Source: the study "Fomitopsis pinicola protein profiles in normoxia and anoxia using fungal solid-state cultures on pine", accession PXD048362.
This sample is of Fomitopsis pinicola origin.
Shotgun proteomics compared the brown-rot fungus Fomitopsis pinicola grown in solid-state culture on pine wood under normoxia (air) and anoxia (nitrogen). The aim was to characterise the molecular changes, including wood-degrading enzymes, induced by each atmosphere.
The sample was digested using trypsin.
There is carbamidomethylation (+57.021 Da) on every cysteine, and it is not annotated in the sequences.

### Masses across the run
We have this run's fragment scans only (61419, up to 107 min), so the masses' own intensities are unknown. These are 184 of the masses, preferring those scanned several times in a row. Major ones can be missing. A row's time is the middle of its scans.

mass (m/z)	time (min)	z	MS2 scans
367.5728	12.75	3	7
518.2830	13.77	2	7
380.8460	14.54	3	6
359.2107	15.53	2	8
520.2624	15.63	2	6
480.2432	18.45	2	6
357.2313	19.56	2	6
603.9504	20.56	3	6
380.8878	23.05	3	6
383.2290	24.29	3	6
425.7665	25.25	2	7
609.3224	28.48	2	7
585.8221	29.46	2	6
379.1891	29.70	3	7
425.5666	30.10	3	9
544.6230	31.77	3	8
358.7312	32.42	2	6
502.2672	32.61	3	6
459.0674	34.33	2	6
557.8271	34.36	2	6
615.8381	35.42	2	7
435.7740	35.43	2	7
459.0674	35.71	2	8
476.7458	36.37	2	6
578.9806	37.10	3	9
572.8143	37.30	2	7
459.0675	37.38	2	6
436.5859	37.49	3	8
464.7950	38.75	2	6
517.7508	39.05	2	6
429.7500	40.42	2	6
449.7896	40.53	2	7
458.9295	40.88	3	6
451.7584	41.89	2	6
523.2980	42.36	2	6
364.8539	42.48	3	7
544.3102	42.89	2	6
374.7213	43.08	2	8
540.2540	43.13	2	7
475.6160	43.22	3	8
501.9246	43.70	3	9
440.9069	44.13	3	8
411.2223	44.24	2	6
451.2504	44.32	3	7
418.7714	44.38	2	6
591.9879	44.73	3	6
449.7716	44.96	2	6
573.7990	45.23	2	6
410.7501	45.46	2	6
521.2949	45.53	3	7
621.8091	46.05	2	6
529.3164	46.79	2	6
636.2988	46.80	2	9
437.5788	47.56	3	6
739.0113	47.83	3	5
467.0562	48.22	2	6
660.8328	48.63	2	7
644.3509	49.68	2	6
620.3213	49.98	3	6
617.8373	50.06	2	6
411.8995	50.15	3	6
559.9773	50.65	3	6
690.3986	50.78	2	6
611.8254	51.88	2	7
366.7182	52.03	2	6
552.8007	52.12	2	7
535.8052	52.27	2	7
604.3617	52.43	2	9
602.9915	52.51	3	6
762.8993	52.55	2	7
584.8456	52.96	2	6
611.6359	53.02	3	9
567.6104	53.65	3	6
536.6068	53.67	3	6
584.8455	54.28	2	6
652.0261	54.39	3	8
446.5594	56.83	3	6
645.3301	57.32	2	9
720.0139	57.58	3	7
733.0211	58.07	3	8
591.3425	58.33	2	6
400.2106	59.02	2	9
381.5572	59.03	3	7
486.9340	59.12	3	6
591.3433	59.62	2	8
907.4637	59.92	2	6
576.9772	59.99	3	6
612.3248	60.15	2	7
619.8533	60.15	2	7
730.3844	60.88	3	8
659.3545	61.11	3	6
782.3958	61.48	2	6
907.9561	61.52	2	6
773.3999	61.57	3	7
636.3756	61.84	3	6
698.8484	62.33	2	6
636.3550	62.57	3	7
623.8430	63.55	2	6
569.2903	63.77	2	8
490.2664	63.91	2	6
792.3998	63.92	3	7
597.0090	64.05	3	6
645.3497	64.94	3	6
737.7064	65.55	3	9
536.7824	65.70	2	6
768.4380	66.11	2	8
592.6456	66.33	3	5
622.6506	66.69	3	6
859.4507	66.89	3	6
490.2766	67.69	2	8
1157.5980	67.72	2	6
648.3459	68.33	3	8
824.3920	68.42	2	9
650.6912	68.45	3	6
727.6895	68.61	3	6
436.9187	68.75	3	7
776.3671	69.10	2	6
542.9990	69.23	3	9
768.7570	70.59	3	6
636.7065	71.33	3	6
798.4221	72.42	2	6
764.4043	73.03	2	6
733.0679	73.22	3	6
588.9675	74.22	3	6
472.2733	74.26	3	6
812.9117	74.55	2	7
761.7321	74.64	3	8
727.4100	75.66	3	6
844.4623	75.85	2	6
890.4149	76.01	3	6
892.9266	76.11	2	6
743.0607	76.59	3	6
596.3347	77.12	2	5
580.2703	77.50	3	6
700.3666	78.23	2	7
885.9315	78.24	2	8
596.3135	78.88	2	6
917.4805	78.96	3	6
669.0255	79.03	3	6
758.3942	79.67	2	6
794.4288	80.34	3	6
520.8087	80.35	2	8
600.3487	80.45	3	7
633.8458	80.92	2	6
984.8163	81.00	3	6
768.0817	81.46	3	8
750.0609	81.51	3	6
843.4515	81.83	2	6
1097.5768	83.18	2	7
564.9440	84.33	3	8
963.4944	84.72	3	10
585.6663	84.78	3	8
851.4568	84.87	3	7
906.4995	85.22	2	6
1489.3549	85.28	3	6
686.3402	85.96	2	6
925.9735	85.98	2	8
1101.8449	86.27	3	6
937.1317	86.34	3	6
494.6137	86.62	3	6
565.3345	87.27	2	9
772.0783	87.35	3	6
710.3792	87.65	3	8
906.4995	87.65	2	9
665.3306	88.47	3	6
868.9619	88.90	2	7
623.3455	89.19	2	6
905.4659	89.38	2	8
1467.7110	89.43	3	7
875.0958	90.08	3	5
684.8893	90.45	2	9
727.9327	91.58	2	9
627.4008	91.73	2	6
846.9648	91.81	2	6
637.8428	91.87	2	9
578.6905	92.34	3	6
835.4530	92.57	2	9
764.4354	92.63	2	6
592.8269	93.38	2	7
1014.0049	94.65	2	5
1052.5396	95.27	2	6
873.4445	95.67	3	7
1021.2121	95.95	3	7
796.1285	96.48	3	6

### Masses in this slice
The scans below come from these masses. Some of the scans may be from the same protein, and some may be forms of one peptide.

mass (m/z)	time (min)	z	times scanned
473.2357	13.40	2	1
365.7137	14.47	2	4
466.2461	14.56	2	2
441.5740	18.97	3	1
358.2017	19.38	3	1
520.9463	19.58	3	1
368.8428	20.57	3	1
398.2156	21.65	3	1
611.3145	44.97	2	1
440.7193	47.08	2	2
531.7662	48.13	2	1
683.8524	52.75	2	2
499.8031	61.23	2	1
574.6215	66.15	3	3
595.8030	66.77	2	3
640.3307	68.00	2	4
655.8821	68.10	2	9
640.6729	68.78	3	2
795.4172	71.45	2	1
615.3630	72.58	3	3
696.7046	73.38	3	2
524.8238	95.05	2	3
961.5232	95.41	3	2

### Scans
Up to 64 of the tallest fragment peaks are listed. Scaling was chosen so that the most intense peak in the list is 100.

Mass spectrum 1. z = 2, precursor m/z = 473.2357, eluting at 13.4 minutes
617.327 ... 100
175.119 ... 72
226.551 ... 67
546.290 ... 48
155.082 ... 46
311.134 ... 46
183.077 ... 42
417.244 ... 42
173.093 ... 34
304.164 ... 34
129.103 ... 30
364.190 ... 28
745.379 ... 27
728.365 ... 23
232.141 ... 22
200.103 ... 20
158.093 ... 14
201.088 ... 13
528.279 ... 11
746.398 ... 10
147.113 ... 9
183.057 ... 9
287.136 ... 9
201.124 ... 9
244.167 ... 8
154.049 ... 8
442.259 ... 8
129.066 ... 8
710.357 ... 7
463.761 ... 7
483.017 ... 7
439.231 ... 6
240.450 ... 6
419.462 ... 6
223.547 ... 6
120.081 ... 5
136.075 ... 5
Best hit: EAQAEIER [95%]
Protein: MSP domain-containing protein (FOMPIDRAFT_1155708, S8EIR8, Fomitopsis schrenkii)
Annotated peaks:
617.327 ... 100 <y5>
175.119 ... 72 <y1>
226.551 ... 67 <n/a>
546.290 ... 48 <y4>
155.082 ... 46 <n/a>
311.134 ... 46 <b3-H2O>
183.077 ... 42 <b2-H2O>
417.244 ... 42 <y3>
173.093 ... 34 <a2>
304.164 ... 34 <y2>
129.103 ... 30 <n/a>
364.190 ... 28 <y6-H2O²⁺>
745.379 ... 27 <y6>
728.365 ... 23 <y6-NH3>
232.141 ... 22 <n/a>
200.103 ... 20 <int(AQ)>
158.093 ... 14 <y1-NH3>
201.088 ... 13 <b2>
528.279 ... 11 <y4-H2O>
746.398 ... 10 <n/a>
147.113 ... 9 <n/a>
183.057 ... 9 <n/a>
287.136 ... 9 <y2-NH3>
201.124 ... 9 <n/a>
244.167 ... 8 <n/a>
154.049 ... 8 <n/a>
442.259 ... 8 <n/a>
129.066 ... 8 <n/a>
710.357 ... 7 <n/a>
463.761 ... 7 <n/a>
483.017 ... 7 <n/a>
439.231 ... 6 <n/a>
240.450 ... 6 <n/a>
419.462 ... 6 <n/a>
223.547 ... 6 <n/a>
120.081 ... 5 <n/a>
136.075 ... 5 <n/a>

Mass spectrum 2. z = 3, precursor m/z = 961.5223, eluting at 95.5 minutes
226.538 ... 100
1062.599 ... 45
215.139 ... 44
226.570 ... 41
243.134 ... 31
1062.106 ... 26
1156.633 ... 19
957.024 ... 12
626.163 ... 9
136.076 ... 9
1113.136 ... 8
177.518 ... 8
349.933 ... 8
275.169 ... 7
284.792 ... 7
Best hit: EIISDTTPITQSVELVSWRPLLEQK [60%]
Protein: NAD-binding protein (FOMPIDRAFT_69056, S8G4H9, Fomitopsis schrenkii), if the peptide is right
Annotated peaks:
226.538 ... 100 <n/a>
1062.599 ... 45 <y18²⁺ M+1>
215.139 ... 44 <a2>
226.570 ... 41 <n/a>
243.134 ... 31 <b2>
1062.106 ... 26 <y18²⁺>
1156.633 ... 19 <y9>
957.024 ... 12 <y16²⁺>
626.163 ... 9 <n/a>
136.076 ... 9 <n/a>
1113.136 ... 8 <n/a>
177.518 ... 8 <n/a>
349.933 ... 8 <n/a>
275.169 ... 7 <y2>
284.792 ... 7 <n/a>

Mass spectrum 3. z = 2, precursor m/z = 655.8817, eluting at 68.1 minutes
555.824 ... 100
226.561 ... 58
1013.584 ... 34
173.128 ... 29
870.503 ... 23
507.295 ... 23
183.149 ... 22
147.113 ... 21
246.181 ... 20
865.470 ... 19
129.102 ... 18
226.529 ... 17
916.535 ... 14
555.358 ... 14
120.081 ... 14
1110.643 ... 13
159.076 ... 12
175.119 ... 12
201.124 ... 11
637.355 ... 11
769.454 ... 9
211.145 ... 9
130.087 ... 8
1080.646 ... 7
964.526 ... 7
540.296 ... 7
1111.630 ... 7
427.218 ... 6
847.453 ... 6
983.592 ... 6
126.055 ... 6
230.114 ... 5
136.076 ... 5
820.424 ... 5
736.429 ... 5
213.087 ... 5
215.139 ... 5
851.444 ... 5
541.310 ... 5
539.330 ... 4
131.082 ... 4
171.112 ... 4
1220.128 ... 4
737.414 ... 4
Best hit: TGAPLTDVPGLIR at M+1 [90%]
Protein: Pentacotripeptide-repeat region of PRORP domain-containing protein (FOMPIDRAFT_1033081, S8DUT8, Fomitopsis schrenkii)
Annotated peaks:
555.824 ... 100 <n/a>
226.561 ... 58 <n/a>
1013.584 ... 34 <n/a>
173.128 ... 29 <n/a>
870.503 ... 23 <y8>
507.295 ... 23 <n/a>
183.149 ... 22 <n/a>
147.113 ... 21 <n/a>
246.181 ... 20 <n/a>
865.470 ... 19 <n/a>
129.102 ... 18 <n/a>
226.529 ... 17 <n/a>
916.535 ... 14 <n/a>
555.358 ... 14 <y5>
120.081 ... 14 <n/a>
1110.643 ... 13 <n/a>
159.076 ... 12 <b2>
175.119 ... 12 <y1>
201.124 ... 11 <n/a>
637.355 ... 11 <n/a>
769.454 ... 9 <y7>
211.145 ... 9 <n/a>
130.087 ... 8 <n/a>
1080.646 ... 7 <y10>
964.526 ... 7 <n/a>
540.296 ... 7 <n/a>
1111.630 ... 7 <n/a>
427.218 ... 6 <n/a>
847.453 ... 6 <n/a>
983.592 ... 6 <y9>
126.055 ... 6 <n/a>
230.114 ... 5 <b3>
136.076 ... 5 <n/a>
820.424 ... 5 <n/a>
736.429 ... 5 <n/a>
213.087 ... 5 <n/a>
215.139 ... 5 <n/a>
851.444 ... 5 <n/a>
541.310 ... 5 <n/a>
539.330 ... 4 <n/a>
131.082 ... 4 <a2>
171.112 ... 4 <n/a>
1220.128 ... 4 <n/a>
737.414 ... 4 <n/a>

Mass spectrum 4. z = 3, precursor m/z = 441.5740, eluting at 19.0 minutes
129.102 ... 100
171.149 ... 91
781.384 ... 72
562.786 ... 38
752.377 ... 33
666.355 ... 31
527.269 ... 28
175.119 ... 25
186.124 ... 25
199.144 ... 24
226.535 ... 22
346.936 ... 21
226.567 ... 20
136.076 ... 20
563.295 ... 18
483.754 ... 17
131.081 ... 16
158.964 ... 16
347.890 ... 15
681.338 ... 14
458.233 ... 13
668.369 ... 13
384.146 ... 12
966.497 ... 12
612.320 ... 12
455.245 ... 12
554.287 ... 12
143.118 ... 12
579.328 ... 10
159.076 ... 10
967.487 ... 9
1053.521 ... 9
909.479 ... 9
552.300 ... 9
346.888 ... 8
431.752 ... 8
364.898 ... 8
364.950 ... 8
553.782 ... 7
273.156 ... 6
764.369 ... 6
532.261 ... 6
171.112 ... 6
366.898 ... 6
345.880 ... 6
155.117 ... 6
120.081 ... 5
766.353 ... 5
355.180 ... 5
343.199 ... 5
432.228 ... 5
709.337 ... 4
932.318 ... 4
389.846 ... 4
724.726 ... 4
Best hit: VVASGKDSYQLR [99%]
Protein: Ribosomal protein L22e (FOMPIDRAFT_1140590, S8FSM4, Fomitopsis schrenkii)
Annotated peaks:
129.102 ... 100 <n/a>
171.149 ... 91 <a2>
781.384 ... 72 <y6>
562.786 ... 38 <y10²⁺>
752.377 ... 33 <n/a>
666.355 ... 31 <y5>
527.269 ... 28 <y9²⁺>
175.119 ... 25 <y1>
186.124 ... 25 <int(GK)>
199.144 ... 24 <b2>
226.535 ... 22 <n/a>
346.936 ... 21 <n/a>
226.567 ... 20 <n/a>
136.076 ... 20 <Imm-Y>
563.295 ... 18 <n/a>
483.754 ... 17 <y8²⁺>
131.081 ... 16 <int(AS-CO)>
158.964 ... 16 <n/a>
347.890 ... 15 <n/a>
681.338 ... 14 <n/a>
458.233 ... 13 <n/a>
668.369 ... 13 <n/a>
384.146 ... 12 <n/a>
966.497 ... 12 <y8>
612.320 ... 12 <y11²⁺>
455.245 ... 12 <y7²⁺>
554.287 ... 12 <n/a>
143.118 ... 12 <int(VA-CO)>
579.328 ... 10 <y4>
159.076 ... 10 <int(AS)>
967.487 ... 9 <n/a>
1053.521 ... 9 <y9>
909.479 ... 9 <y7>
552.300 ... 9 <n/a>
346.888 ... 8 <n/a>
431.752 ... 8 <n/a>
364.898 ... 8 <n/a>
364.950 ... 8 <n/a>
553.782 ... 7 <y10-H2O²⁺>
273.156 ... 6 <int(SGK)>
764.369 ... 6 <y6-NH3>
532.261 ... 6 <n/a>
171.112 ... 6 <int(VA)>
366.898 ... 6 <n/a>
345.880 ... 6 <n/a>
155.117 ... 6 <n/a>
120.081 ... 5 <n/a>
766.353 ... 5 <n/a>
355.180 ... 5 <n/a>
343.199 ... 5 <n/a>
432.228 ... 5 <n/a>
709.337 ... 4 <n/a>
932.318 ... 4 <n/a>
389.846 ... 4 <n/a>
724.726 ... 4 <n/a>

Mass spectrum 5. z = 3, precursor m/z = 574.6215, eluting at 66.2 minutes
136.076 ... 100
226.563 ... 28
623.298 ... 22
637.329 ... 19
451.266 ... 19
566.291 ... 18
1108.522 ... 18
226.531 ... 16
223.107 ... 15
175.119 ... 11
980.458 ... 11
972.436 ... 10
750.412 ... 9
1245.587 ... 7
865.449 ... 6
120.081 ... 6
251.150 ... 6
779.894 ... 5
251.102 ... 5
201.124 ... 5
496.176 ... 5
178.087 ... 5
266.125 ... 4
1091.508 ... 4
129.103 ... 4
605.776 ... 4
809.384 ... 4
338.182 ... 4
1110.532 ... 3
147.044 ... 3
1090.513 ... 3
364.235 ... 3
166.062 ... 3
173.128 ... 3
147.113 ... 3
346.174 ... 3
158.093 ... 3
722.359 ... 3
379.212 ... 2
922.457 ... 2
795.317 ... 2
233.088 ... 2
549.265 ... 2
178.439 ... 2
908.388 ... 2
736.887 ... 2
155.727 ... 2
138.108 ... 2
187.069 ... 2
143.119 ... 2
Best hit: YSLIHQDDLADLYR [99%]
Protein: NAD-binding protein (FOMPIDRAFT_69056, S8G4H9, Fomitopsis schrenkii)
Annotated peaks:
136.076 ... 100 <Imm-Y>
226.563 ... 28 <n/a>
623.298 ... 22 <y10²⁺>
637.329 ... 19 <y5>
451.266 ... 19 <y3>
566.291 ... 18 <y4>
1108.522 ... 18 <y9>
226.531 ... 16 <n/a>
223.107 ... 15 <a2>
175.119 ... 11 <y1>
980.458 ... 11 <y8>
972.436 ... 10 <b8>
750.412 ... 9 <y6>
1245.587 ... 7 <y10>
865.449 ... 6 <n/a>
120.081 ... 6 <n/a>
251.150 ... 6 <int(IH)>
779.894 ... 5 <y13²⁺>
251.102 ... 5 <b2>
201.124 ... 5 <int(SL)>
496.176 ... 5 <int(HQDD)>
178.087 ... 5 <n/a>
266.125 ... 4 <int(HQ)>
1091.508 ... 4 <y9-NH3>
129.103 ... 4 <n/a>
605.776 ... 4 <n/a>
809.384 ... 4 <n/a>
338.182 ... 4 <y2>
1110.532 ... 3 <n/a>
147.044 ... 3 <n/a>
1090.513 ... 3 <y9-H2O>
364.235 ... 3 <int(LIH)>
166.062 ... 3 <n/a>
173.128 ... 3 <int(SL-CO)>
147.113 ... 3 <n/a>
346.174 ... 3 <b3-H2O>
158.093 ... 3 <y1-NH3>
722.359 ... 3 <n/a>
379.212 ... 2 <n/a>
922.457 ... 2 <n/a>
795.317 ... 2 <n/a>
233.088 ... 2 <b2-H2O>
549.265 ... 2 <y4-NH3>
178.439 ... 2 <n/a>
908.388 ... 2 <n/a>
736.887 ... 2 <n/a>
155.727 ... 2 <n/a>
138.108 ... 2 <n/a>
187.069 ... 2 <int(AD)>
143.119 ... 2 <n/a>

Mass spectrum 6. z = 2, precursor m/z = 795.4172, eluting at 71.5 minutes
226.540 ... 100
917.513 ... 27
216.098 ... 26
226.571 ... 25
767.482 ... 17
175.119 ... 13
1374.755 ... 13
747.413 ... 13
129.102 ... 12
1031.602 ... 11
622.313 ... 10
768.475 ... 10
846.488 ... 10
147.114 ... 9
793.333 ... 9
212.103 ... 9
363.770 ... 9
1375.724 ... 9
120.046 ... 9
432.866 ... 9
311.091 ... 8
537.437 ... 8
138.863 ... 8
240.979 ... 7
Best hit: SQADGTLAVTFPNIR [90%]
Protein: Peptidase S9 prolyl oligopeptidase catalytic domain-containing protein (FOMPIDRAFT_1029615, S8EA37, Fomitopsis schrenkii)
Annotated peaks:
226.540 ... 100 <n/a>
917.513 ... 27 <y8>
216.098 ... 26 <b2>
226.571 ... 25 <n/a>
767.482 ... 17 <n/a>
175.119 ... 13 <y1>
1374.755 ... 13 <y13>
747.413 ... 13 <y6>
129.102 ... 12 <n/a>
1031.602 ... 11 <n/a>
622.313 ... 10 <n/a>
768.475 ... 10 <n/a>
846.488 ... 10 <y7>
147.114 ... 9 <n/a>
793.333 ... 9 <n/a>
212.103 ... 9 <n/a>
363.770 ... 9 <n/a>
1375.724 ... 9 <n/a>
120.046 ... 9 <n/a>
432.866 ... 9 <n/a>
311.091 ... 8 <n/a>
537.437 ... 8 <n/a>
138.863 ... 8 <n/a>
240.979 ... 7 <n/a>

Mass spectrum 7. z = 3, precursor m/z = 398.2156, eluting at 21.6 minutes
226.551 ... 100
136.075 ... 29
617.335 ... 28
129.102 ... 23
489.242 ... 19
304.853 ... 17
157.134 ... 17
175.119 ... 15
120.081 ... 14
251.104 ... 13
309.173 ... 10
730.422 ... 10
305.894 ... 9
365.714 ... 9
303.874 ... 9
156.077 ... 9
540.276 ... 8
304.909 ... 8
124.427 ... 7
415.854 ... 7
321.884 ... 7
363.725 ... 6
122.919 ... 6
Best hit: LADYIKEQGR [99%]
Protein: Mitochondrial import receptor subunit TOM20 (FOMPIDRAFT_1022232, S8EH97, Fomitopsis schrenkii)
Annotated peaks:
226.551 ... 100 <n/a>
136.075 ... 29 <Imm-Y>
617.335 ... 28 <y5>
129.102 ... 23 <n/a>
489.242 ... 19 <y4>
304.853 ... 17 <n/a>
157.134 ... 17 <a2>
175.119 ... 15 <y1>
120.081 ... 14 <n/a>
251.104 ... 13 <n/a>
309.173 ... 10 <y5²⁺>
730.422 ... 10 <y6>
305.894 ... 9 <n/a>
365.714 ... 9 <y6²⁺>
303.874 ... 9 <n/a>
156.077 ... 9 <n/a>
540.276 ... 8 <y9²⁺>
304.909 ... 8 <n/a>
124.427 ... 7 <n/a>
415.854 ... 7 <n/a>
321.884 ... 7 <n/a>
363.725 ... 6 <n/a>
122.919 ... 6 <n/a>

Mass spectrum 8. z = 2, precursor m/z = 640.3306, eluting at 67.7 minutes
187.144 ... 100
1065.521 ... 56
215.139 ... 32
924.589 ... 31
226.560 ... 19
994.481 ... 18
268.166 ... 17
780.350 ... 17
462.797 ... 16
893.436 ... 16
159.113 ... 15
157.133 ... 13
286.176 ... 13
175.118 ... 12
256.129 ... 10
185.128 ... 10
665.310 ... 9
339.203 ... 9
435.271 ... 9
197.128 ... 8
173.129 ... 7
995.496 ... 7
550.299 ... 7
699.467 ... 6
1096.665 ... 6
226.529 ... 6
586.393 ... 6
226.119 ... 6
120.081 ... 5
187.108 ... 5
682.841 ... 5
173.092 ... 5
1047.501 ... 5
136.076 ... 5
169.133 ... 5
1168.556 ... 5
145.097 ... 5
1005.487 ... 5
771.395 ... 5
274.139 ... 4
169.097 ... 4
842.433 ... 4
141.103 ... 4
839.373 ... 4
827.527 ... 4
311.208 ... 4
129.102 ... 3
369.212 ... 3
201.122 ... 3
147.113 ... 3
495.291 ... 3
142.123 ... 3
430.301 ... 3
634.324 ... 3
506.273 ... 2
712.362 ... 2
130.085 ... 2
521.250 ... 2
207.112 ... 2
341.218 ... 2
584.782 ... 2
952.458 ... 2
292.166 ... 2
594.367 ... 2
Best hit: no confident match
A peptide near this m/z would explain some peaks: ALTAPQLGVVALK [z=2] - y1 147.113, b2 185.128, b3 286.176, y4 430.301, y6 586.393, y9 924.589, y11 1096.665

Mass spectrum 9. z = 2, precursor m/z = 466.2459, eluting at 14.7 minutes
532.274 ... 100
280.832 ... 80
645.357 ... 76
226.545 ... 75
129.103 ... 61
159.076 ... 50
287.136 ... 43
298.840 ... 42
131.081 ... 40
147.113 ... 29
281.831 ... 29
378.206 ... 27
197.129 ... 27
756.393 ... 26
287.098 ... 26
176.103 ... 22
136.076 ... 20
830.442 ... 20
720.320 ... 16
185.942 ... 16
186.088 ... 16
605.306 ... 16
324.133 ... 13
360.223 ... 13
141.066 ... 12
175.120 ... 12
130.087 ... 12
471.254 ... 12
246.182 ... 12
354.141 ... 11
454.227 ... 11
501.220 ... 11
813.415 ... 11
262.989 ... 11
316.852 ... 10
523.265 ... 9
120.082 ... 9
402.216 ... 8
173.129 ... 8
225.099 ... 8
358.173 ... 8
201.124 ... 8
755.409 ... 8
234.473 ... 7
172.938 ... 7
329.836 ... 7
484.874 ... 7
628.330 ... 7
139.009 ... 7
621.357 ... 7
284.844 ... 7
Best hit: TGQLGDNVK [99%]
Protein: Ribosomal protein L22e (FOMPIDRAFT_1140590, S8FSM4, Fomitopsis schrenkii)
Annotated peaks:
532.274 ... 100 <y5>
280.832 ... 80 <n/a>
645.357 ... 76 <y6>
226.545 ... 75 <n/a>
129.103 ... 61 <y1-H2O>
159.076 ... 50 <b2>
287.136 ... 43 <b3>
298.840 ... 42 <n/a>
131.081 ... 40 <a2>
147.113 ... 29 <y1>
281.831 ... 29 <n/a>
378.206 ... 27 <y7-H2O²⁺>
197.129 ... 27 <n/a>
756.393 ... 26 <y7-NH3>
287.098 ... 26 <int(GDN)>
176.103 ... 22 <n/a>
136.076 ... 20 <n/a>
830.442 ... 20 <y8>
720.320 ... 16 <n/a>
185.942 ... 16 <n/a>
186.088 ... 16 <int(GQ)>
605.306 ... 16 <n/a>
324.133 ... 13 <n/a>
360.223 ... 13 <y3>
141.066 ... 12 <b2-H2O>
175.120 ... 12 <n/a>
130.087 ... 12 <y1-NH3>
471.254 ... 12 <n/a>
246.182 ... 12 <y2>
354.141 ... 11 <n/a>
454.227 ... 11 <n/a>
501.220 ... 11 <n/a>
813.415 ... 11 <y8-NH3>
262.989 ... 11 <n/a>
316.852 ... 10 <n/a>
523.265 ... 9 <n/a>
120.082 ... 9 <n/a>
402.216 ... 8 <n/a>
173.129 ... 8 <n/a>
225.099 ... 8 <n/a>
358.173 ... 8 <n/a>
201.124 ... 8 <n/a>
755.409 ... 8 <y7-H2O>
234.473 ... 7 <n/a>
172.938 ... 7 <n/a>
329.836 ... 7 <n/a>
484.874 ... 7 <n/a>
628.330 ... 7 <y6-NH3>
139.009 ... 7 <n/a>
621.357 ... 7 <n/a>
284.844 ... 7 <n/a>

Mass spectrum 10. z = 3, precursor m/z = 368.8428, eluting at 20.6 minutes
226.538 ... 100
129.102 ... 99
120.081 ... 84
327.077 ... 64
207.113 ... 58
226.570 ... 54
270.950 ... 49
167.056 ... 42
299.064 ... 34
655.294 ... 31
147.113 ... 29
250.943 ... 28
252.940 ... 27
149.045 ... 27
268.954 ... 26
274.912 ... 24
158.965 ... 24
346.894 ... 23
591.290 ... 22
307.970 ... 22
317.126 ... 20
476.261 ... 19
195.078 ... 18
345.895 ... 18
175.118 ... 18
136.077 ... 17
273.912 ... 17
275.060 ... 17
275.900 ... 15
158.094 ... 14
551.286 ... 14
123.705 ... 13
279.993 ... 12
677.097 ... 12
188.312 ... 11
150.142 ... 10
Best hit: unknown

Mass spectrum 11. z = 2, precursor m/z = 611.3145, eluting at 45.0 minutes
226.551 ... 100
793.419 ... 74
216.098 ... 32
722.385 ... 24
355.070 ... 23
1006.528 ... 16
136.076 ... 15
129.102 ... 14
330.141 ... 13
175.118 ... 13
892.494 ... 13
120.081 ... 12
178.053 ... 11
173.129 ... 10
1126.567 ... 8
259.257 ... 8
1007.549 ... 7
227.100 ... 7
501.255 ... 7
Best hit: TNNVAAFSIER [99%]
Protein: Peptidase S9 prolyl oligopeptidase catalytic domain-containing protein (FOMPIDRAFT_1029615, S8EA37, Fomitopsis schrenkii)
Annotated peaks:
226.551 ... 100 <n/a>
793.419 ... 74 <y7>
216.098 ... 32 <b2>
722.385 ... 24 <y6>
355.070 ... 23 <n/a>
1006.528 ... 16 <y9>
136.076 ... 15 <n/a>
129.102 ... 14 <n/a>
330.141 ... 13 <b3>
175.118 ... 13 <y1>
892.494 ... 13 <y8>
120.081 ... 12 <Imm-F>
178.053 ... 11 <n/a>
173.129 ... 10 <n/a>
1126.567 ... 8 <n/a>
259.257 ... 8 <n/a>
1007.549 ... 7 <n/a>
227.100 ... 7 <n/a>
501.255 ... 7 <n/a>

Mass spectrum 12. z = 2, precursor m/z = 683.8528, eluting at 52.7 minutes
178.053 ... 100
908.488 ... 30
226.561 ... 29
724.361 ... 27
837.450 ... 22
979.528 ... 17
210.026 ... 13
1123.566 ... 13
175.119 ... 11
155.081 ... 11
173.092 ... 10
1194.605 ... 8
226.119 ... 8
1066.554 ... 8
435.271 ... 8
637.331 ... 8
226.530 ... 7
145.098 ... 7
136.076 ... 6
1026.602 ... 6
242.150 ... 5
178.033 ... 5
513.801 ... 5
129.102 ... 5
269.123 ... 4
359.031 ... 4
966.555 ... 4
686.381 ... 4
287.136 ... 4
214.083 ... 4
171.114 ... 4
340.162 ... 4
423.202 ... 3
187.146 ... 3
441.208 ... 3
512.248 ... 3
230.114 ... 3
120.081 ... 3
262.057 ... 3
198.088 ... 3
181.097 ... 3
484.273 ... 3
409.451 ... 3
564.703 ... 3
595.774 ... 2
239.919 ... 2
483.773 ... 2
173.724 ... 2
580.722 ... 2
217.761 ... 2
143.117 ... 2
Best hit: ATAGSAALSSDFIR [99%]
Protein: NAD-binding protein (FOMPIDRAFT_69056, S8G4H9, Fomitopsis schrenkii)
Annotated peaks:
178.053 ... 100 <n/a>
908.488 ... 30 <y8>
226.561 ... 29 <n/a>
724.361 ... 27 <y6>
837.450 ... 22 <y7>
979.528 ... 17 <y9>
210.026 ... 13 <n/a>
1123.566 ... 13 <y11>
175.119 ... 11 <y1>
155.081 ... 11 <b2-H2O>
173.092 ... 10 <b2>
1194.605 ... 8 <y12>
226.119 ... 8 <b3-H2O>
1066.554 ... 8 <y10>
435.271 ... 8 <y3>
637.331 ... 8 <y5>
226.530 ... 7 <n/a>
145.098 ... 7 <a2>
136.076 ... 6 <n/a>
1026.602 ... 6 <n/a>
242.150 ... 5 <n/a>
178.033 ... 5 <n/a>
513.801 ... 5 <n/a>
129.102 ... 5 <n/a>
269.123 ... 4 <n/a>
359.031 ... 4 <n/a>
966.555 ... 4 <n/a>
686.381 ... 4 <n/a>
287.136 ... 4 <int(AGSA)>
214.083 ... 4 <n/a>
171.114 ... 4 <n/a>
340.162 ... 4 <n/a>
423.202 ... 3 <n/a>
187.146 ... 3 <n/a>
441.208 ... 3 <b6-H2O>
512.248 ... 3 <b7-H2O>
230.114 ... 3 <int(TAG)>
120.081 ... 3 <Imm-F>
262.057 ... 3 <n/a>
198.088 ... 3 <n/a>
181.097 ... 3 <n/a>
484.273 ... 3 <n/a>
409.451 ... 3 <n/a>
564.703 ... 3 <n/a>
595.774 ... 2 <n/a>
239.919 ... 2 <n/a>
483.773 ... 2 <n/a>
173.724 ... 2 <n/a>
580.722 ... 2 <n/a>
217.761 ... 2 <n/a>
143.117 ... 2 <n/a>

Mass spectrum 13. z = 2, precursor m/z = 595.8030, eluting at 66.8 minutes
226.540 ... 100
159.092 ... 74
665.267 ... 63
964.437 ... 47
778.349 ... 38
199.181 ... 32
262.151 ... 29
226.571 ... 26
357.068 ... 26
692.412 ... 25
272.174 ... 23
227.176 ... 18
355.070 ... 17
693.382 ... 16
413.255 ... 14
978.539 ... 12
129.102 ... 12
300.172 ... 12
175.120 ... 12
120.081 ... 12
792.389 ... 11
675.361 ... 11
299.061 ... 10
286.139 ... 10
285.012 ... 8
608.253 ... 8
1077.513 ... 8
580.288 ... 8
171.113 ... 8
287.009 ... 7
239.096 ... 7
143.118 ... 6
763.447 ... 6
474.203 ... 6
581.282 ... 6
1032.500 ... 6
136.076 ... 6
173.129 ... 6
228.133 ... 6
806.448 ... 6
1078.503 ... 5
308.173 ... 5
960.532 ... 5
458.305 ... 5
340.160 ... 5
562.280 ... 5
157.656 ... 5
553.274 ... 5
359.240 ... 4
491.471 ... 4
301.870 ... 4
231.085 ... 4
Best hit: ILWIGCADSR [99%]
Protein: carbonic anhydrase (FOMPIDRAFT_1061009, S8E1C4, Fomitopsis schrenkii)
Annotated peaks:
226.540 ... 100 <n/a>
159.092 ... 74 <Imm-W>
665.267 ... 63 <y6>
964.437 ... 47 <y8>
778.349 ... 38 <y7>
199.181 ... 32 <a2>
262.151 ... 29 <y2>
226.571 ... 26 <n/a>
357.068 ... 26 <n/a>
692.412 ... 25 <n/a>
272.174 ... 23 <int(LW-CO)>
227.176 ... 18 <b2>
355.070 ... 17 <n/a>
693.382 ... 16 <n/a>
413.255 ... 14 <b3>
978.539 ... 12 <n/a>
129.102 ... 12 <n/a>
300.172 ... 12 <int(LW)>
175.120 ... 12 <y1>
120.081 ... 12 <n/a>
792.389 ... 11 <n/a>
675.361 ... 11 <n/a>
299.061 ... 10 <n/a>
286.139 ... 10 <n/a>
285.012 ... 8 <n/a>
608.253 ... 8 <y5>
1077.513 ... 8 <y9>
580.288 ... 8 <n/a>
171.113 ... 8 <int(IG)>
287.009 ... 7 <n/a>
239.096 ... 7 <n/a>
143.118 ... 6 <int(IG-CO)>
763.447 ... 6 <n/a>
474.203 ... 6 <y8-NH3²⁺>
581.282 ... 6 <n/a>
1032.500 ... 6 <n/a>
136.076 ... 6 <n/a>
173.129 ... 6 <n/a>
228.133 ... 6 <n/a>
806.448 ... 6 <n/a>
1078.503 ... 5 <n/a>
308.173 ... 5 <n/a>
960.532 ... 5 <n/a>
458.305 ... 5 <n/a>
340.160 ... 5 <n/a>
562.280 ... 5 <n/a>
157.656 ... 5 <n/a>
553.274 ... 5 <n/a>
359.240 ... 4 <n/a>
491.471 ... 4 <n/a>
301.870 ... 4 <n/a>
231.085 ... 4 <n/a>

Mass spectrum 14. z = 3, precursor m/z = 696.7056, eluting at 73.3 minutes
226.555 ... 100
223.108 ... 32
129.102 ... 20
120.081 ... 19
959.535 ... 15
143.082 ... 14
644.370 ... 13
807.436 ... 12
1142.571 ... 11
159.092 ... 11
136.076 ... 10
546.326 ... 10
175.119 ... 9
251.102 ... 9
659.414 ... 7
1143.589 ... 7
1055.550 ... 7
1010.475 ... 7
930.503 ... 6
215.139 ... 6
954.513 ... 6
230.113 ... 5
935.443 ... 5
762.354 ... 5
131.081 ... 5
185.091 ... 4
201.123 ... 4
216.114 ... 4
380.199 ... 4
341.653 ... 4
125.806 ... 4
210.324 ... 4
Best hit: AASPGNHPNAVLGGWLTNLAK [90%]
Protein: carbonic anhydrase (FOMPIDRAFT_1061009, S8E1C4, Fomitopsis schrenkii)
Annotated peaks:
226.555 ... 100 <n/a>
223.108 ... 32 <n/a>
129.102 ... 20 <y1-H2O>
120.081 ... 19 <n/a>
959.535 ... 15 <y9>
143.082 ... 14 <b2>
644.370 ... 13 <n/a>
807.436 ... 12 <n/a>
1142.571 ... 11 <n/a>
159.092 ... 11 <Imm-W>
136.076 ... 10 <n/a>
546.326 ... 10 <y5>
175.119 ... 9 <n/a>
251.102 ... 9 <n/a>
659.414 ... 7 <y6>
1143.589 ... 7 <n/a>
1055.550 ... 7 <n/a>
1010.475 ... 7 <n/a>
930.503 ... 6 <n/a>
215.139 ... 6 <n/a>
954.513 ... 6 <n/a>
230.113 ... 5 <b3>
935.443 ... 5 <n/a>
762.354 ... 5 <n/a>
131.081 ... 5 <n/a>
185.091 ... 4 <n/a>
201.123 ... 4 <y2-NH3>
216.114 ... 4 <n/a>
380.199 ... 4 <n/a>
341.653 ... 4 <n/a>
125.806 ... 4 <n/a>
210.324 ... 4 <n/a>
Probable co-eluting peptide: SYSTFYGLIGER [z=2] - y1 175.119, b2 251.102, y6 644.370, y7 807.436, y8 954.513, y9 1055.550

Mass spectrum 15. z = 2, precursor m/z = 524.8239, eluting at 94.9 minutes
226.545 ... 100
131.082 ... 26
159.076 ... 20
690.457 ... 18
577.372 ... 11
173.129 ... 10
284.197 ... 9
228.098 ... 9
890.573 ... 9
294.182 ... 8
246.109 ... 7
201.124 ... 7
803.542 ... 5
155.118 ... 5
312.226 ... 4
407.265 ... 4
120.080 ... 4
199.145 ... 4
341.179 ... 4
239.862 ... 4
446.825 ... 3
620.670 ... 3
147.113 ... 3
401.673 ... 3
Best hit: SASILGLLFK [99%]
Protein: NAD-binding protein (FOMPIDRAFT_69056, S8G4H9, Fomitopsis schrenkii)
Annotated peaks:
226.545 ... 100 <n/a>
131.082 ... 26 <a2>
159.076 ... 20 <b2>
690.457 ... 18 <y6>
577.372 ... 11 <y5>
173.129 ... 10 <int(SI-CO)>
284.197 ... 9 <int(ILG)>
228.098 ... 9 <b3-H2O>
890.573 ... 9 <y8>
294.182 ... 8 <y2>
246.109 ... 7 <b3>
201.124 ... 7 <int(SI)>
803.542 ... 5 <y7>
155.118 ... 5 <n/a>
312.226 ... 4 <n/a>
407.265 ... 4 <y3>
120.080 ... 4 <Imm-F>
199.145 ... 4 <n/a>
341.179 ... 4 <b4-H2O>
239.862 ... 4 <n/a>
446.825 ... 3 <n/a>
620.670 ... 3 <n/a>
147.113 ... 3 <y1>
401.673 ... 3 <n/a>

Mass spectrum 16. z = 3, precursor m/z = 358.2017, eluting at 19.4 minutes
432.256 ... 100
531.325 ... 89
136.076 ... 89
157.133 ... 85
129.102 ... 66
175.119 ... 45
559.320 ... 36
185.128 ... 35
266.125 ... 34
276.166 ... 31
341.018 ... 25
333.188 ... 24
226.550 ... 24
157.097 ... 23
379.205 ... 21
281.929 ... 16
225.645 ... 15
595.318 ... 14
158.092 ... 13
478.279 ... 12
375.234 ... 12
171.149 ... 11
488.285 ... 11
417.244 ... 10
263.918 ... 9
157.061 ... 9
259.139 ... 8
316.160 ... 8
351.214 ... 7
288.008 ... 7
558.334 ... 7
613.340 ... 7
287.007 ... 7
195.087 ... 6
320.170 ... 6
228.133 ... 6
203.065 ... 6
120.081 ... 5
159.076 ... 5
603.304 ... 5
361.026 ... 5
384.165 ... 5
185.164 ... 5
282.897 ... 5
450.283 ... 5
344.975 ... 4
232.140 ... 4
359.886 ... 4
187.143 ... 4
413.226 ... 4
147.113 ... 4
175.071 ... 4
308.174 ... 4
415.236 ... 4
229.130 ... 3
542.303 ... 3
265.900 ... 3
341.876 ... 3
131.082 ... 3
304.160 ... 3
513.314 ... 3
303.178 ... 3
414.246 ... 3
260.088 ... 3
Best hit: AGHIVYGVTR [99%]
Protein: NAD-binding protein (FOMPIDRAFT_69056, S8G4H9, Fomitopsis schrenkii)
Annotated peaks:
432.256 ... 100 <y4>
531.325 ... 89 <n/a>
136.076 ... 89 <Imm-Y>
157.133 ... 85 <n/a>
129.102 ... 66 <n/a>
175.119 ... 45 <y1>
559.320 ... 36 <n/a>
185.128 ... 35 <n/a>
266.125 ... 34 <b3>
276.166 ... 31 <y2>
341.018 ... 25 <n/a>
333.188 ... 24 <n/a>
226.550 ... 24 <n/a>
157.097 ... 23 <n/a>
379.205 ... 21 <b4>
281.929 ... 16 <n/a>
225.645 ... 15 <n/a>
595.318 ... 14 <y5>
158.092 ... 13 <y1-NH3>
478.279 ... 12 <b5>
375.234 ... 12 <y3>
171.149 ... 11 <n/a>
488.285 ... 11 <n/a>
417.244 ... 10 <n/a>
263.918 ... 9 <n/a>
157.061 ... 9 <n/a>
259.139 ... 8 <y2-NH3>
316.160 ... 8 <n/a>
351.214 ... 7 <a4>
288.008 ... 7 <n/a>
558.334 ... 7 <n/a>
613.340 ... 7 <n/a>
287.007 ... 7 <n/a>
195.087 ... 6 <n/a>
320.170 ... 6 <n/a>
228.133 ... 6 <n/a>
203.065 ... 6 <n/a>
120.081 ... 5 <n/a>
159.076 ... 5 <n/a>
603.304 ... 5 <n/a>
361.026 ... 5 <n/a>
384.165 ... 5 <n/a>
185.164 ... 5 <n/a>
282.897 ... 5 <n/a>
450.283 ... 5 <a5>
344.975 ... 4 <n/a>
232.140 ... 4 <n/a>
359.886 ... 4 <n/a>
187.143 ... 4 <n/a>
413.226 ... 4 <n/a>
147.113 ... 4 <n/a>
175.071 ... 4 <n/a>
308.174 ... 4 <int(GHI)>
415.236 ... 4 <n/a>
229.130 ... 3 <n/a>
542.303 ... 3 <n/a>
265.900 ... 3 <n/a>
341.876 ... 3 <n/a>
131.082 ... 3 <n/a>
304.160 ... 3 <n/a>
513.314 ... 3 <n/a>
303.178 ... 3 <n/a>
414.246 ... 3 <y4-H2O>
260.088 ... 3 <n/a>

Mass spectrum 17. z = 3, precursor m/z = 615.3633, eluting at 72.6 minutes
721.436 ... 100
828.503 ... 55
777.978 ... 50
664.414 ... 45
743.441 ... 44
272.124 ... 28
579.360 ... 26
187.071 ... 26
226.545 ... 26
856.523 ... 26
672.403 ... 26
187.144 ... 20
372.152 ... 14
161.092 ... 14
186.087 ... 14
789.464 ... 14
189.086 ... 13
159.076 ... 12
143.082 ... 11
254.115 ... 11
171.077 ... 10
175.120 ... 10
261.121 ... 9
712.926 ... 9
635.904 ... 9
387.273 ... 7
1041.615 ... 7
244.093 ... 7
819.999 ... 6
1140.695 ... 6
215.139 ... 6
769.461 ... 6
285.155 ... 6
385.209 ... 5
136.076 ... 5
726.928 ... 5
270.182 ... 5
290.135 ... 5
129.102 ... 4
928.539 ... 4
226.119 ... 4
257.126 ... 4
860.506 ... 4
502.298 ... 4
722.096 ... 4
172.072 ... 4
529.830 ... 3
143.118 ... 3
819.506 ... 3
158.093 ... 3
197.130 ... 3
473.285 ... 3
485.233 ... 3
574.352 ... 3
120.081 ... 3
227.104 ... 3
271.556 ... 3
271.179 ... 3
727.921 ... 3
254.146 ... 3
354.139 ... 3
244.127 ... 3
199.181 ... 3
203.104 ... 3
Best hit: STTLNGIVIRPALLYGR [99%]
Protein: NAD-binding protein (FOMPIDRAFT_69056, S8G4H9, Fomitopsis schrenkii)
Annotated peaks:
721.436 ... 100 <y13²⁺>
828.503 ... 55 <y15²⁺>
777.978 ... 50 <y14²⁺>
664.414 ... 45 <y12²⁺>
743.441 ... 44 <n/a>
272.124 ... 28 <b3-H2O>
579.360 ... 26 <y10²⁺>
187.071 ... 26 <n/a>
226.545 ... 26 <n/a>
856.523 ... 26 <n/a>
672.403 ... 26 <n/a>
187.144 ... 20 <int(TL-CO)>
372.152 ... 14 <n/a>
161.092 ... 14 <a2>
186.087 ... 14 <n/a>
789.464 ... 14 <y7>
189.086 ... 13 <b2>
159.076 ... 12 <n/a>
143.082 ... 11 <n/a>
254.115 ... 11 <n/a>
171.077 ... 10 <b2-H2O>
175.120 ... 10 <y1>
261.121 ... 9 <n/a>
712.926 ... 9 <y13-NH3²⁺>
635.904 ... 9 <y11²⁺>
387.273 ... 7 <n/a>
1041.615 ... 7 <y9-NH3>
244.093 ... 7 <n/a>
819.999 ... 6 <n/a>
1140.695 ... 6 <y10-NH3>
215.139 ... 6 <int(TL)>
769.461 ... 6 <y14-NH3²⁺>
285.155 ... 6 <int(LNG)>
385.209 ... 5 <b4-H2O>
136.076 ... 5 <Imm-Y>
726.928 ... 5 <n/a>
270.182 ... 5 <int(GIV)>
290.135 ... 5 <b3>
129.102 ... 4 <n/a>
928.539 ... 4 <y8-NH3>
226.119 ... 4 <n/a>
257.126 ... 4 <n/a>
860.506 ... 4 <n/a>
502.298 ... 4 <n/a>
722.096 ... 4 <n/a>
172.072 ... 4 <int(NG)>
529.830 ... 3 <y9²⁺>
143.118 ... 3 <n/a>
819.506 ... 3 <y15-H2O²⁺>
158.093 ... 3 <y1-NH3>
197.130 ... 3 <int(TL-H2O)>
473.285 ... 3 <y8²⁺>
485.233 ... 3 <n/a>
574.352 ... 3 <n/a>
120.081 ... 3 <n/a>
227.104 ... 3 <n/a>
271.556 ... 3 <n/a>
271.179 ... 3 <n/a>
727.921 ... 3 <n/a>
254.146 ... 3 <n/a>
354.139 ... 3 <n/a>
244.127 ... 3 <n/a>
199.181 ... 3 <n/a>
203.104 ... 3 <int(TT)>

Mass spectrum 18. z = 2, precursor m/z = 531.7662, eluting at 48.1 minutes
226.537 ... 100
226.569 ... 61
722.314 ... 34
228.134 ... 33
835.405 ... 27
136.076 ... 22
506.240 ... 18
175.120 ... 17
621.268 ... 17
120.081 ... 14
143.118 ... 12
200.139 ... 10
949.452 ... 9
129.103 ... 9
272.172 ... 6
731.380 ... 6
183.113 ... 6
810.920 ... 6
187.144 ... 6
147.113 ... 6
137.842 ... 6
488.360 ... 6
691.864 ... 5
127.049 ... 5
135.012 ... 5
Best hit: LNITDAMER [99%]
Protein: carbonic anhydrase (FOMPIDRAFT_1061009, S8E1C4, Fomitopsis schrenkii)
Annotated peaks:
226.537 ... 100 <n/a>
226.569 ... 61 <n/a>
722.314 ... 34 <y6>
228.134 ... 33 <b2>
835.405 ... 27 <y7>
136.076 ... 22 <n/a>
506.240 ... 18 <y4>
175.120 ... 17 <y1>
621.268 ... 17 <y5>
120.081 ... 14 <n/a>
143.118 ... 12 <n/a>
200.139 ... 10 <a2>
949.452 ... 9 <y8>
129.103 ... 9 <n/a>
272.172 ... 6 <n/a>
731.380 ... 6 <n/a>
183.113 ... 6 <n/a>
810.920 ... 6 <n/a>
187.144 ... 6 <n/a>
147.113 ... 6 <n/a>
137.842 ... 6 <n/a>
488.360 ... 6 <n/a>
691.864 ... 5 <n/a>
127.049 ... 5 <n/a>
135.012 ... 5 <n/a>

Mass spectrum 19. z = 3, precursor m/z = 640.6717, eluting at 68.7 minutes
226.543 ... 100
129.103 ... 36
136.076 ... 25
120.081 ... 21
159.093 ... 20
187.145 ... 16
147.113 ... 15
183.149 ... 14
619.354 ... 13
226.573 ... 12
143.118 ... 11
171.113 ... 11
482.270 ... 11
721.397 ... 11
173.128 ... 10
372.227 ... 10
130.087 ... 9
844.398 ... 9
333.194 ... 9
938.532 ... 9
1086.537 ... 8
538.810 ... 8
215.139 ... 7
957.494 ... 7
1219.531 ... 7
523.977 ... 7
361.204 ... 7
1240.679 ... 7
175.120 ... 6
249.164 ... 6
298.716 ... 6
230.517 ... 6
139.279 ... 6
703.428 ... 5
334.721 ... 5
Best hit: KAGLVDHLEIYYNAWK [90%]
Protein: NAD-binding protein (FOMPIDRAFT_69056, S8G4H9, Fomitopsis schrenkii)
Annotated peaks:
226.543 ... 100 <n/a>
129.103 ... 36 <y1-H2O>
136.076 ... 25 <Imm-Y>
120.081 ... 21 <b3-H2O²⁺>
159.093 ... 20 <Imm-W>
187.145 ... 16 <n/a>
147.113 ... 15 <y1>
183.149 ... 14 <n/a>
619.354 ... 13 <n/a>
226.573 ... 12 <n/a>
143.118 ... 11 <n/a>
171.113 ... 11 <n/a>
482.270 ... 11 <b9²⁺>
721.397 ... 11 <b7>
173.128 ... 10 <n/a>
372.227 ... 10 <n/a>
130.087 ... 9 <y1-NH3>
844.398 ... 9 <y6>
333.194 ... 9 <y2>
938.532 ... 9 <n/a>
1086.537 ... 8 <y8>
538.810 ... 8 <b10²⁺>
215.139 ... 7 <n/a>
957.494 ... 7 <y7>
1219.531 ... 7 <n/a>
523.977 ... 7 <n/a>
361.204 ... 7 <b7²⁺>
1240.679 ... 7 <n/a>
175.120 ... 6 <n/a>
249.164 ... 6 <n/a>
298.716 ... 6 <n/a>
230.517 ... 6 <n/a>
139.279 ... 6 <n/a>
703.428 ... 5 <n/a>
334.721 ... 5 <n/a>

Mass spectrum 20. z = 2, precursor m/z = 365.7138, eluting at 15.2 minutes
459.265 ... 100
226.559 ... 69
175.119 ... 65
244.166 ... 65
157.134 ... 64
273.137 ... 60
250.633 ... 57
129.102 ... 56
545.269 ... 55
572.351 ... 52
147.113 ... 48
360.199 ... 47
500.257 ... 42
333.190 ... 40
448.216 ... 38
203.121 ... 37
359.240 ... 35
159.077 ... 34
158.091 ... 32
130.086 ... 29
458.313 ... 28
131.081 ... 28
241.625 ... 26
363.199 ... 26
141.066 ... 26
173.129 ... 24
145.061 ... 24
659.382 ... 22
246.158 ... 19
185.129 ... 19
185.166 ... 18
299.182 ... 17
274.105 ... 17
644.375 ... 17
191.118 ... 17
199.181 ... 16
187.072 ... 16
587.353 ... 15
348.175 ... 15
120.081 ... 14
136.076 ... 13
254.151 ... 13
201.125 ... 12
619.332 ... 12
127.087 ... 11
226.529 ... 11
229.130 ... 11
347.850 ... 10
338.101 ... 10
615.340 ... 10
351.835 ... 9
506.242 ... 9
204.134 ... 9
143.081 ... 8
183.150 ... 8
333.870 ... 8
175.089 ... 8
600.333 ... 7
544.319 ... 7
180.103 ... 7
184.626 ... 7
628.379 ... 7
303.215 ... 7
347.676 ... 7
Best hit: ASIVNAR [99%]
Protein: Enoyl reductase (ER) domain-containing protein (FOMPIDRAFT_1168623, S8DW86, Fomitopsis schrenkii)
Annotated peaks:
459.265 ... 100 <y4>
226.559 ... 69 <n/a>
175.119 ... 65 <y1>
244.166 ... 65 <a3>
157.134 ... 64 <n/a>
273.137 ... 60 <n/a>
250.633 ... 57 <n/a>
129.102 ... 56 <n/a>
545.269 ... 55 <n/a>
572.351 ... 52 <y5>
147.113 ... 48 <n/a>
360.199 ... 47 <y3>
500.257 ... 42 <n/a>
333.190 ... 40 <n/a>
448.216 ... 38 <n/a>
203.121 ... 37 <n/a>
359.240 ... 35 <n/a>
159.077 ... 34 <b2>
158.091 ... 32 <y1-NH3>
130.086 ... 29 <n/a>
458.313 ... 28 <n/a>
131.081 ... 28 <a2>
241.625 ... 26 <n/a>
363.199 ... 26 <n/a>
141.066 ... 26 <b2-H2O>
173.129 ... 24 <n/a>
145.061 ... 24 <n/a>
659.382 ... 22 <y6>
246.158 ... 19 <y2>
185.129 ... 19 <n/a>
185.166 ... 18 <n/a>
299.182 ... 17 <n/a>
274.105 ... 17 <n/a>
644.375 ... 17 <n/a>
191.118 ... 17 <n/a>
199.181 ... 16 <n/a>
187.072 ... 16 <n/a>
587.353 ... 15 <n/a>
348.175 ... 15 <n/a>
120.081 ... 14 <n/a>
136.076 ... 13 <n/a>
254.151 ... 13 <b3-H2O>
201.125 ... 12 <n/a>
619.332 ... 12 <n/a>
127.087 ... 11 <n/a>
226.529 ... 11 <n/a>
229.130 ... 11 <y2-NH3>
347.850 ... 10 <n/a>
338.101 ... 10 <n/a>
615.340 ... 10 <n/a>
351.835 ... 9 <n/a>
506.242 ... 9 <n/a>
204.134 ... 9 <n/a>
143.081 ... 8 <n/a>
183.150 ... 8 <n/a>
333.870 ... 8 <n/a>
175.089 ... 8 <n/a>
600.333 ... 7 <n/a>
544.319 ... 7 <n/a>
180.103 ... 7 <n/a>
184.626 ... 7 <n/a>
628.379 ... 7 <n/a>
303.215 ... 7 <n/a>
347.676 ... 7 <n/a>

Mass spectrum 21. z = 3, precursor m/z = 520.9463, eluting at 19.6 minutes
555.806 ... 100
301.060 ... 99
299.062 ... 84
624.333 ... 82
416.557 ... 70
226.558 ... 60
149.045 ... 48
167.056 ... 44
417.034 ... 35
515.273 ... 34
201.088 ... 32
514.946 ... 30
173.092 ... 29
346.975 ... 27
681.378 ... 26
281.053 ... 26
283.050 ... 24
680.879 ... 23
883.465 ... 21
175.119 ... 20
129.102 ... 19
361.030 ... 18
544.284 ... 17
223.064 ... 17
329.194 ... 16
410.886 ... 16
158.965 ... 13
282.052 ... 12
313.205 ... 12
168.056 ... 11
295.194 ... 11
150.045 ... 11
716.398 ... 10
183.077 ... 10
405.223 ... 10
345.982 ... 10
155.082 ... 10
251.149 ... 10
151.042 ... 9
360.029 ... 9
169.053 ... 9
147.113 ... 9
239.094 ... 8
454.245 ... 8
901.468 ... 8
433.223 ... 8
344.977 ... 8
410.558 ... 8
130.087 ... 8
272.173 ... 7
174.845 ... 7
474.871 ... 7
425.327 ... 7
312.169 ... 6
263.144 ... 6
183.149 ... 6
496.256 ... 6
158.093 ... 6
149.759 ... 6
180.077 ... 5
Best hit: EALHARPEINTPGR [99%]
Protein: Methyltransferase type 11 domain-containing protein (FOMPIDRAFT_1118218, S8FMF8, Fomitopsis schrenkii)
Annotated peaks:
555.806 ... 100 <y10²⁺>
301.060 ... 99 <n/a>
299.062 ... 84 <n/a>
624.333 ... 82 <y11²⁺>
416.557 ... 70 <y11³⁺>
226.558 ... 60 <n/a>
149.045 ... 48 <n/a>
167.056 ... 44 <n/a>
417.034 ... 35 <n/a>
515.273 ... 34 <precursor-NH3³⁺>
201.088 ... 32 <b2>
514.946 ... 30 <precursor-H2O³⁺>
173.092 ... 29 <a2>
346.975 ... 27 <n/a>
681.378 ... 26 <y12²⁺ M+1>
281.053 ... 26 <n/a>
283.050 ... 24 <n/a>
680.879 ... 23 <y12²⁺>
883.465 ... 21 <y8>
175.119 ... 20 <y1>
129.102 ... 19 <n/a>
361.030 ... 18 <n/a>
544.284 ... 17 <y5>
223.064 ... 17 <n/a>
329.194 ... 16 <y3>
410.886 ... 16 <n/a>
158.965 ... 13 <n/a>
282.052 ... 12 <n/a>
313.205 ... 12 <n/a>
168.056 ... 11 <n/a>
295.194 ... 11 <n/a>
150.045 ... 11 <n/a>
716.398 ... 10 <y13²⁺>
183.077 ... 10 <b2-H2O>
405.223 ... 10 <n/a>
345.982 ... 10 <n/a>
155.082 ... 10 <n/a>
251.149 ... 10 <n/a>
151.042 ... 9 <n/a>
360.029 ... 9 <n/a>
169.053 ... 9 <n/a>
147.113 ... 9 <n/a>
239.094 ... 8 <n/a>
454.245 ... 8 <int(ARPE)>
901.468 ... 8 <n/a>
433.223 ... 8 <b4-H2O>
344.977 ... 8 <n/a>
410.558 ... 8 <n/a>
130.087 ... 8 <n/a>
272.173 ... 7 <n/a>
174.845 ... 7 <n/a>
474.871 ... 7 <n/a>
425.327 ... 7 <n/a>
312.169 ... 6 <y3-NH3>
263.144 ... 6 <n/a>
183.149 ... 6 <n/a>
496.256 ... 6 <n/a>
158.093 ... 6 <y1-NH3>
149.759 ... 6 <n/a>
180.077 ... 5 <n/a>

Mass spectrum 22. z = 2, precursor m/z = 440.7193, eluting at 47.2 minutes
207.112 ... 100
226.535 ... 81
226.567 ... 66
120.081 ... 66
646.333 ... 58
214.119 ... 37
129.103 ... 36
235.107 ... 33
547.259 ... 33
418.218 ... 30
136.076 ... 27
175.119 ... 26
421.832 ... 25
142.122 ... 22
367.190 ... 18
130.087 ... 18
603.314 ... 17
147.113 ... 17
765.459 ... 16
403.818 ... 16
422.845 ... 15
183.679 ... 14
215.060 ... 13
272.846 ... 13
Best hit: SFVEGWR [65%]
Protein: carbonic anhydrase (FOMPIDRAFT_1061009, S8E1C4, Fomitopsis schrenkii), if the peptide is right
Annotated peaks:
207.112 ... 100 <a2>
226.535 ... 81 <n/a>
226.567 ... 66 <n/a>
120.081 ... 66 <Imm-F>
646.333 ... 58 <y5>
214.119 ... 37 <n/a>
129.103 ... 36 <n/a>
235.107 ... 33 <b2>
547.259 ... 33 <y4>
418.218 ... 30 <y3>
136.076 ... 27 <n/a>
175.119 ... 26 <y1>
421.832 ... 25 <n/a>
142.122 ... 22 <n/a>
367.190 ... 18 <n/a>
130.087 ... 18 <n/a>
603.314 ... 17 <n/a>
147.113 ... 17 <n/a>
765.459 ... 16 <n/a>
403.818 ... 16 <n/a>
422.845 ... 15 <n/a>
183.679 ... 14 <n/a>
215.060 ... 13 <n/a>
272.846 ... 13 <n/a>

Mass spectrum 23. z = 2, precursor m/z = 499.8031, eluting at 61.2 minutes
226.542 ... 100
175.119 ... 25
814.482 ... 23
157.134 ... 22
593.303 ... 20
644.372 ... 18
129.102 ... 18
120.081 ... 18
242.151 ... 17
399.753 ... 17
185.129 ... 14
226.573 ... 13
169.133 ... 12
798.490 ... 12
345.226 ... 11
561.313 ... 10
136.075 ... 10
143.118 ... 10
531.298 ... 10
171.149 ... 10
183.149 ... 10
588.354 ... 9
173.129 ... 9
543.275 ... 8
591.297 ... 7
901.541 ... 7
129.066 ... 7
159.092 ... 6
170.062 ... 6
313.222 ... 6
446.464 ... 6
Best hit: ALGILADGIR [90%]
Protein: Beach-domain-containing protein (FOMPIDRAFT_1027541, S8FUC4, Fomitopsis schrenkii)
Annotated peaks:
226.542 ... 100 <n/a>
175.119 ... 25 <y1>
814.482 ... 23 <y8>
157.134 ... 22 <a2>
593.303 ... 20 <n/a>
644.372 ... 18 <y6>
129.102 ... 18 <n/a>
120.081 ... 18 <n/a>
242.151 ... 17 <b3>
399.753 ... 17 <n/a>
185.129 ... 14 <b2>
226.573 ... 13 <n/a>
169.133 ... 12 <n/a>
798.490 ... 12 <n/a>
345.226 ... 11 <y3>
561.313 ... 10 <n/a>
136.075 ... 10 <n/a>
143.118 ... 10 <n/a>
531.298 ... 10 <n/a>
171.149 ... 10 <n/a>
183.149 ... 10 <n/a>
588.354 ... 9 <n/a>
173.129 ... 9 <n/a>
543.275 ... 8 <n/a>
591.297 ... 7 <n/a>
901.541 ... 7 <n/a>
129.066 ... 7 <n/a>
159.092 ... 6 <n/a>
170.062 ... 6 <n/a>
313.222 ... 6 <n/a>
446.464 ... 6 <n/a>

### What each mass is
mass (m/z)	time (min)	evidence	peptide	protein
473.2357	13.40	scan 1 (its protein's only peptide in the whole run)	EAQAEIER	MSP domain-containing protein (S8EIR8) (rests on one peptide)
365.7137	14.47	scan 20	ASIVNAR	Enoyl reductase (ER) domain-containing protein (S8DW86)
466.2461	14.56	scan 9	TGQLGDNVK	Ribosomal protein L22e (S8FSM4)
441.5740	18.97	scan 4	VVASGKDSYQLR	Ribosomal protein L22e (S8FSM4)
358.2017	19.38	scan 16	AGHIVYGVTR	NAD-binding protein (S8G4H9)
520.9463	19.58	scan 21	EALHARPEINTPGR	Methyltransferase type 11 domain-containing protein (S8FMF8)
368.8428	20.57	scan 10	unknown	-
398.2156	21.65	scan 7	LADYIKEQGR	Mitochondrial import receptor subunit TOM20 (S8EH97)
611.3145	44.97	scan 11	TNNVAAFSIER	Peptidase S9 prolyl oligopeptidase catalytic domain-containing protein (S8EA37)
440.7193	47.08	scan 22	SFVEGWR (uncertain)	carbonic anhydrase (S8E1C4), if the peptide is right
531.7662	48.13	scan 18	LNITDAMER	carbonic anhydrase (S8E1C4)
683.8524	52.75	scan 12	ATAGSAALSSDFIR	NAD-binding protein (S8G4H9)
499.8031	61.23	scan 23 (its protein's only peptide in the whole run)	ALGILADGIR	Beach-domain-containing protein (S8FUC4) (rests on one peptide)
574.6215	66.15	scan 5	YSLIHQDDLADLYR	NAD-binding protein (S8G4H9)
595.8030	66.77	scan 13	ILWIGCADSR	carbonic anhydrase (S8E1C4)
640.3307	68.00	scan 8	unknown	-
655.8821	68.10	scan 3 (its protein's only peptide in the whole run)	TGAPLTDVPGLIR at M+1	Pentacotripeptide-repeat region of PRORP domain-containing protein (S8DUT8) (rests on one peptide)
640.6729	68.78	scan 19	KAGLVDHLEIYYNAWK	NAD-binding protein (S8G4H9)
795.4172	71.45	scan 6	SQADGTLAVTFPNIR	Peptidase S9 prolyl oligopeptidase catalytic domain-containing protein (S8EA37)
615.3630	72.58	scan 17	STTLNGIVIRPALLYGR	NAD-binding protein (S8G4H9)
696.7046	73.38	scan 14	AASPGNHPNAVLGGWLTNLAK	carbonic anhydrase (S8E1C4)
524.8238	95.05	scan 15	SASILGLLFK	NAD-binding protein (S8G4H9)
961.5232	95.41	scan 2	EIISDTTPITQSVELVSWRPLLEQK (uncertain)	NAD-binding protein (S8G4H9), if the peptide is right

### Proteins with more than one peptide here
- Scans 4 and 9: 2 peptides of Ribosomal protein L22e (FOMPIDRAFT_1140590, S8FSM4, Fomitopsis schrenkii). These scans cover residues 48-56 and 97-108 of its 122 residues.
- Scans 5, 12, 15, 16, 17 and 19: 6 peptides of NAD-binding protein (FOMPIDRAFT_69056, S8G4H9, Fomitopsis schrenkii). These scans cover residues 23-32, 147-173, 190-203 and 277-306 of its 306 residues. Scan 2 may belong here too.
- Scans 6 and 11: 2 peptides of Peptidase S9 prolyl oligopeptidase catalytic domain-containing protein (FOMPIDRAFT_1029615, S8EA37, Fomitopsis schrenkii). These scans cover residues 81-95 and 665-675 of its 911 residues.
- Scans 13, 14 and 18: 3 peptides of carbonic anhydrase (FOMPIDRAFT_1061009, S8E1C4, Fomitopsis schrenkii). These scans cover residues 181-190, 254-274 and 302-310 of its 383 residues. Scan 22 may belong here too.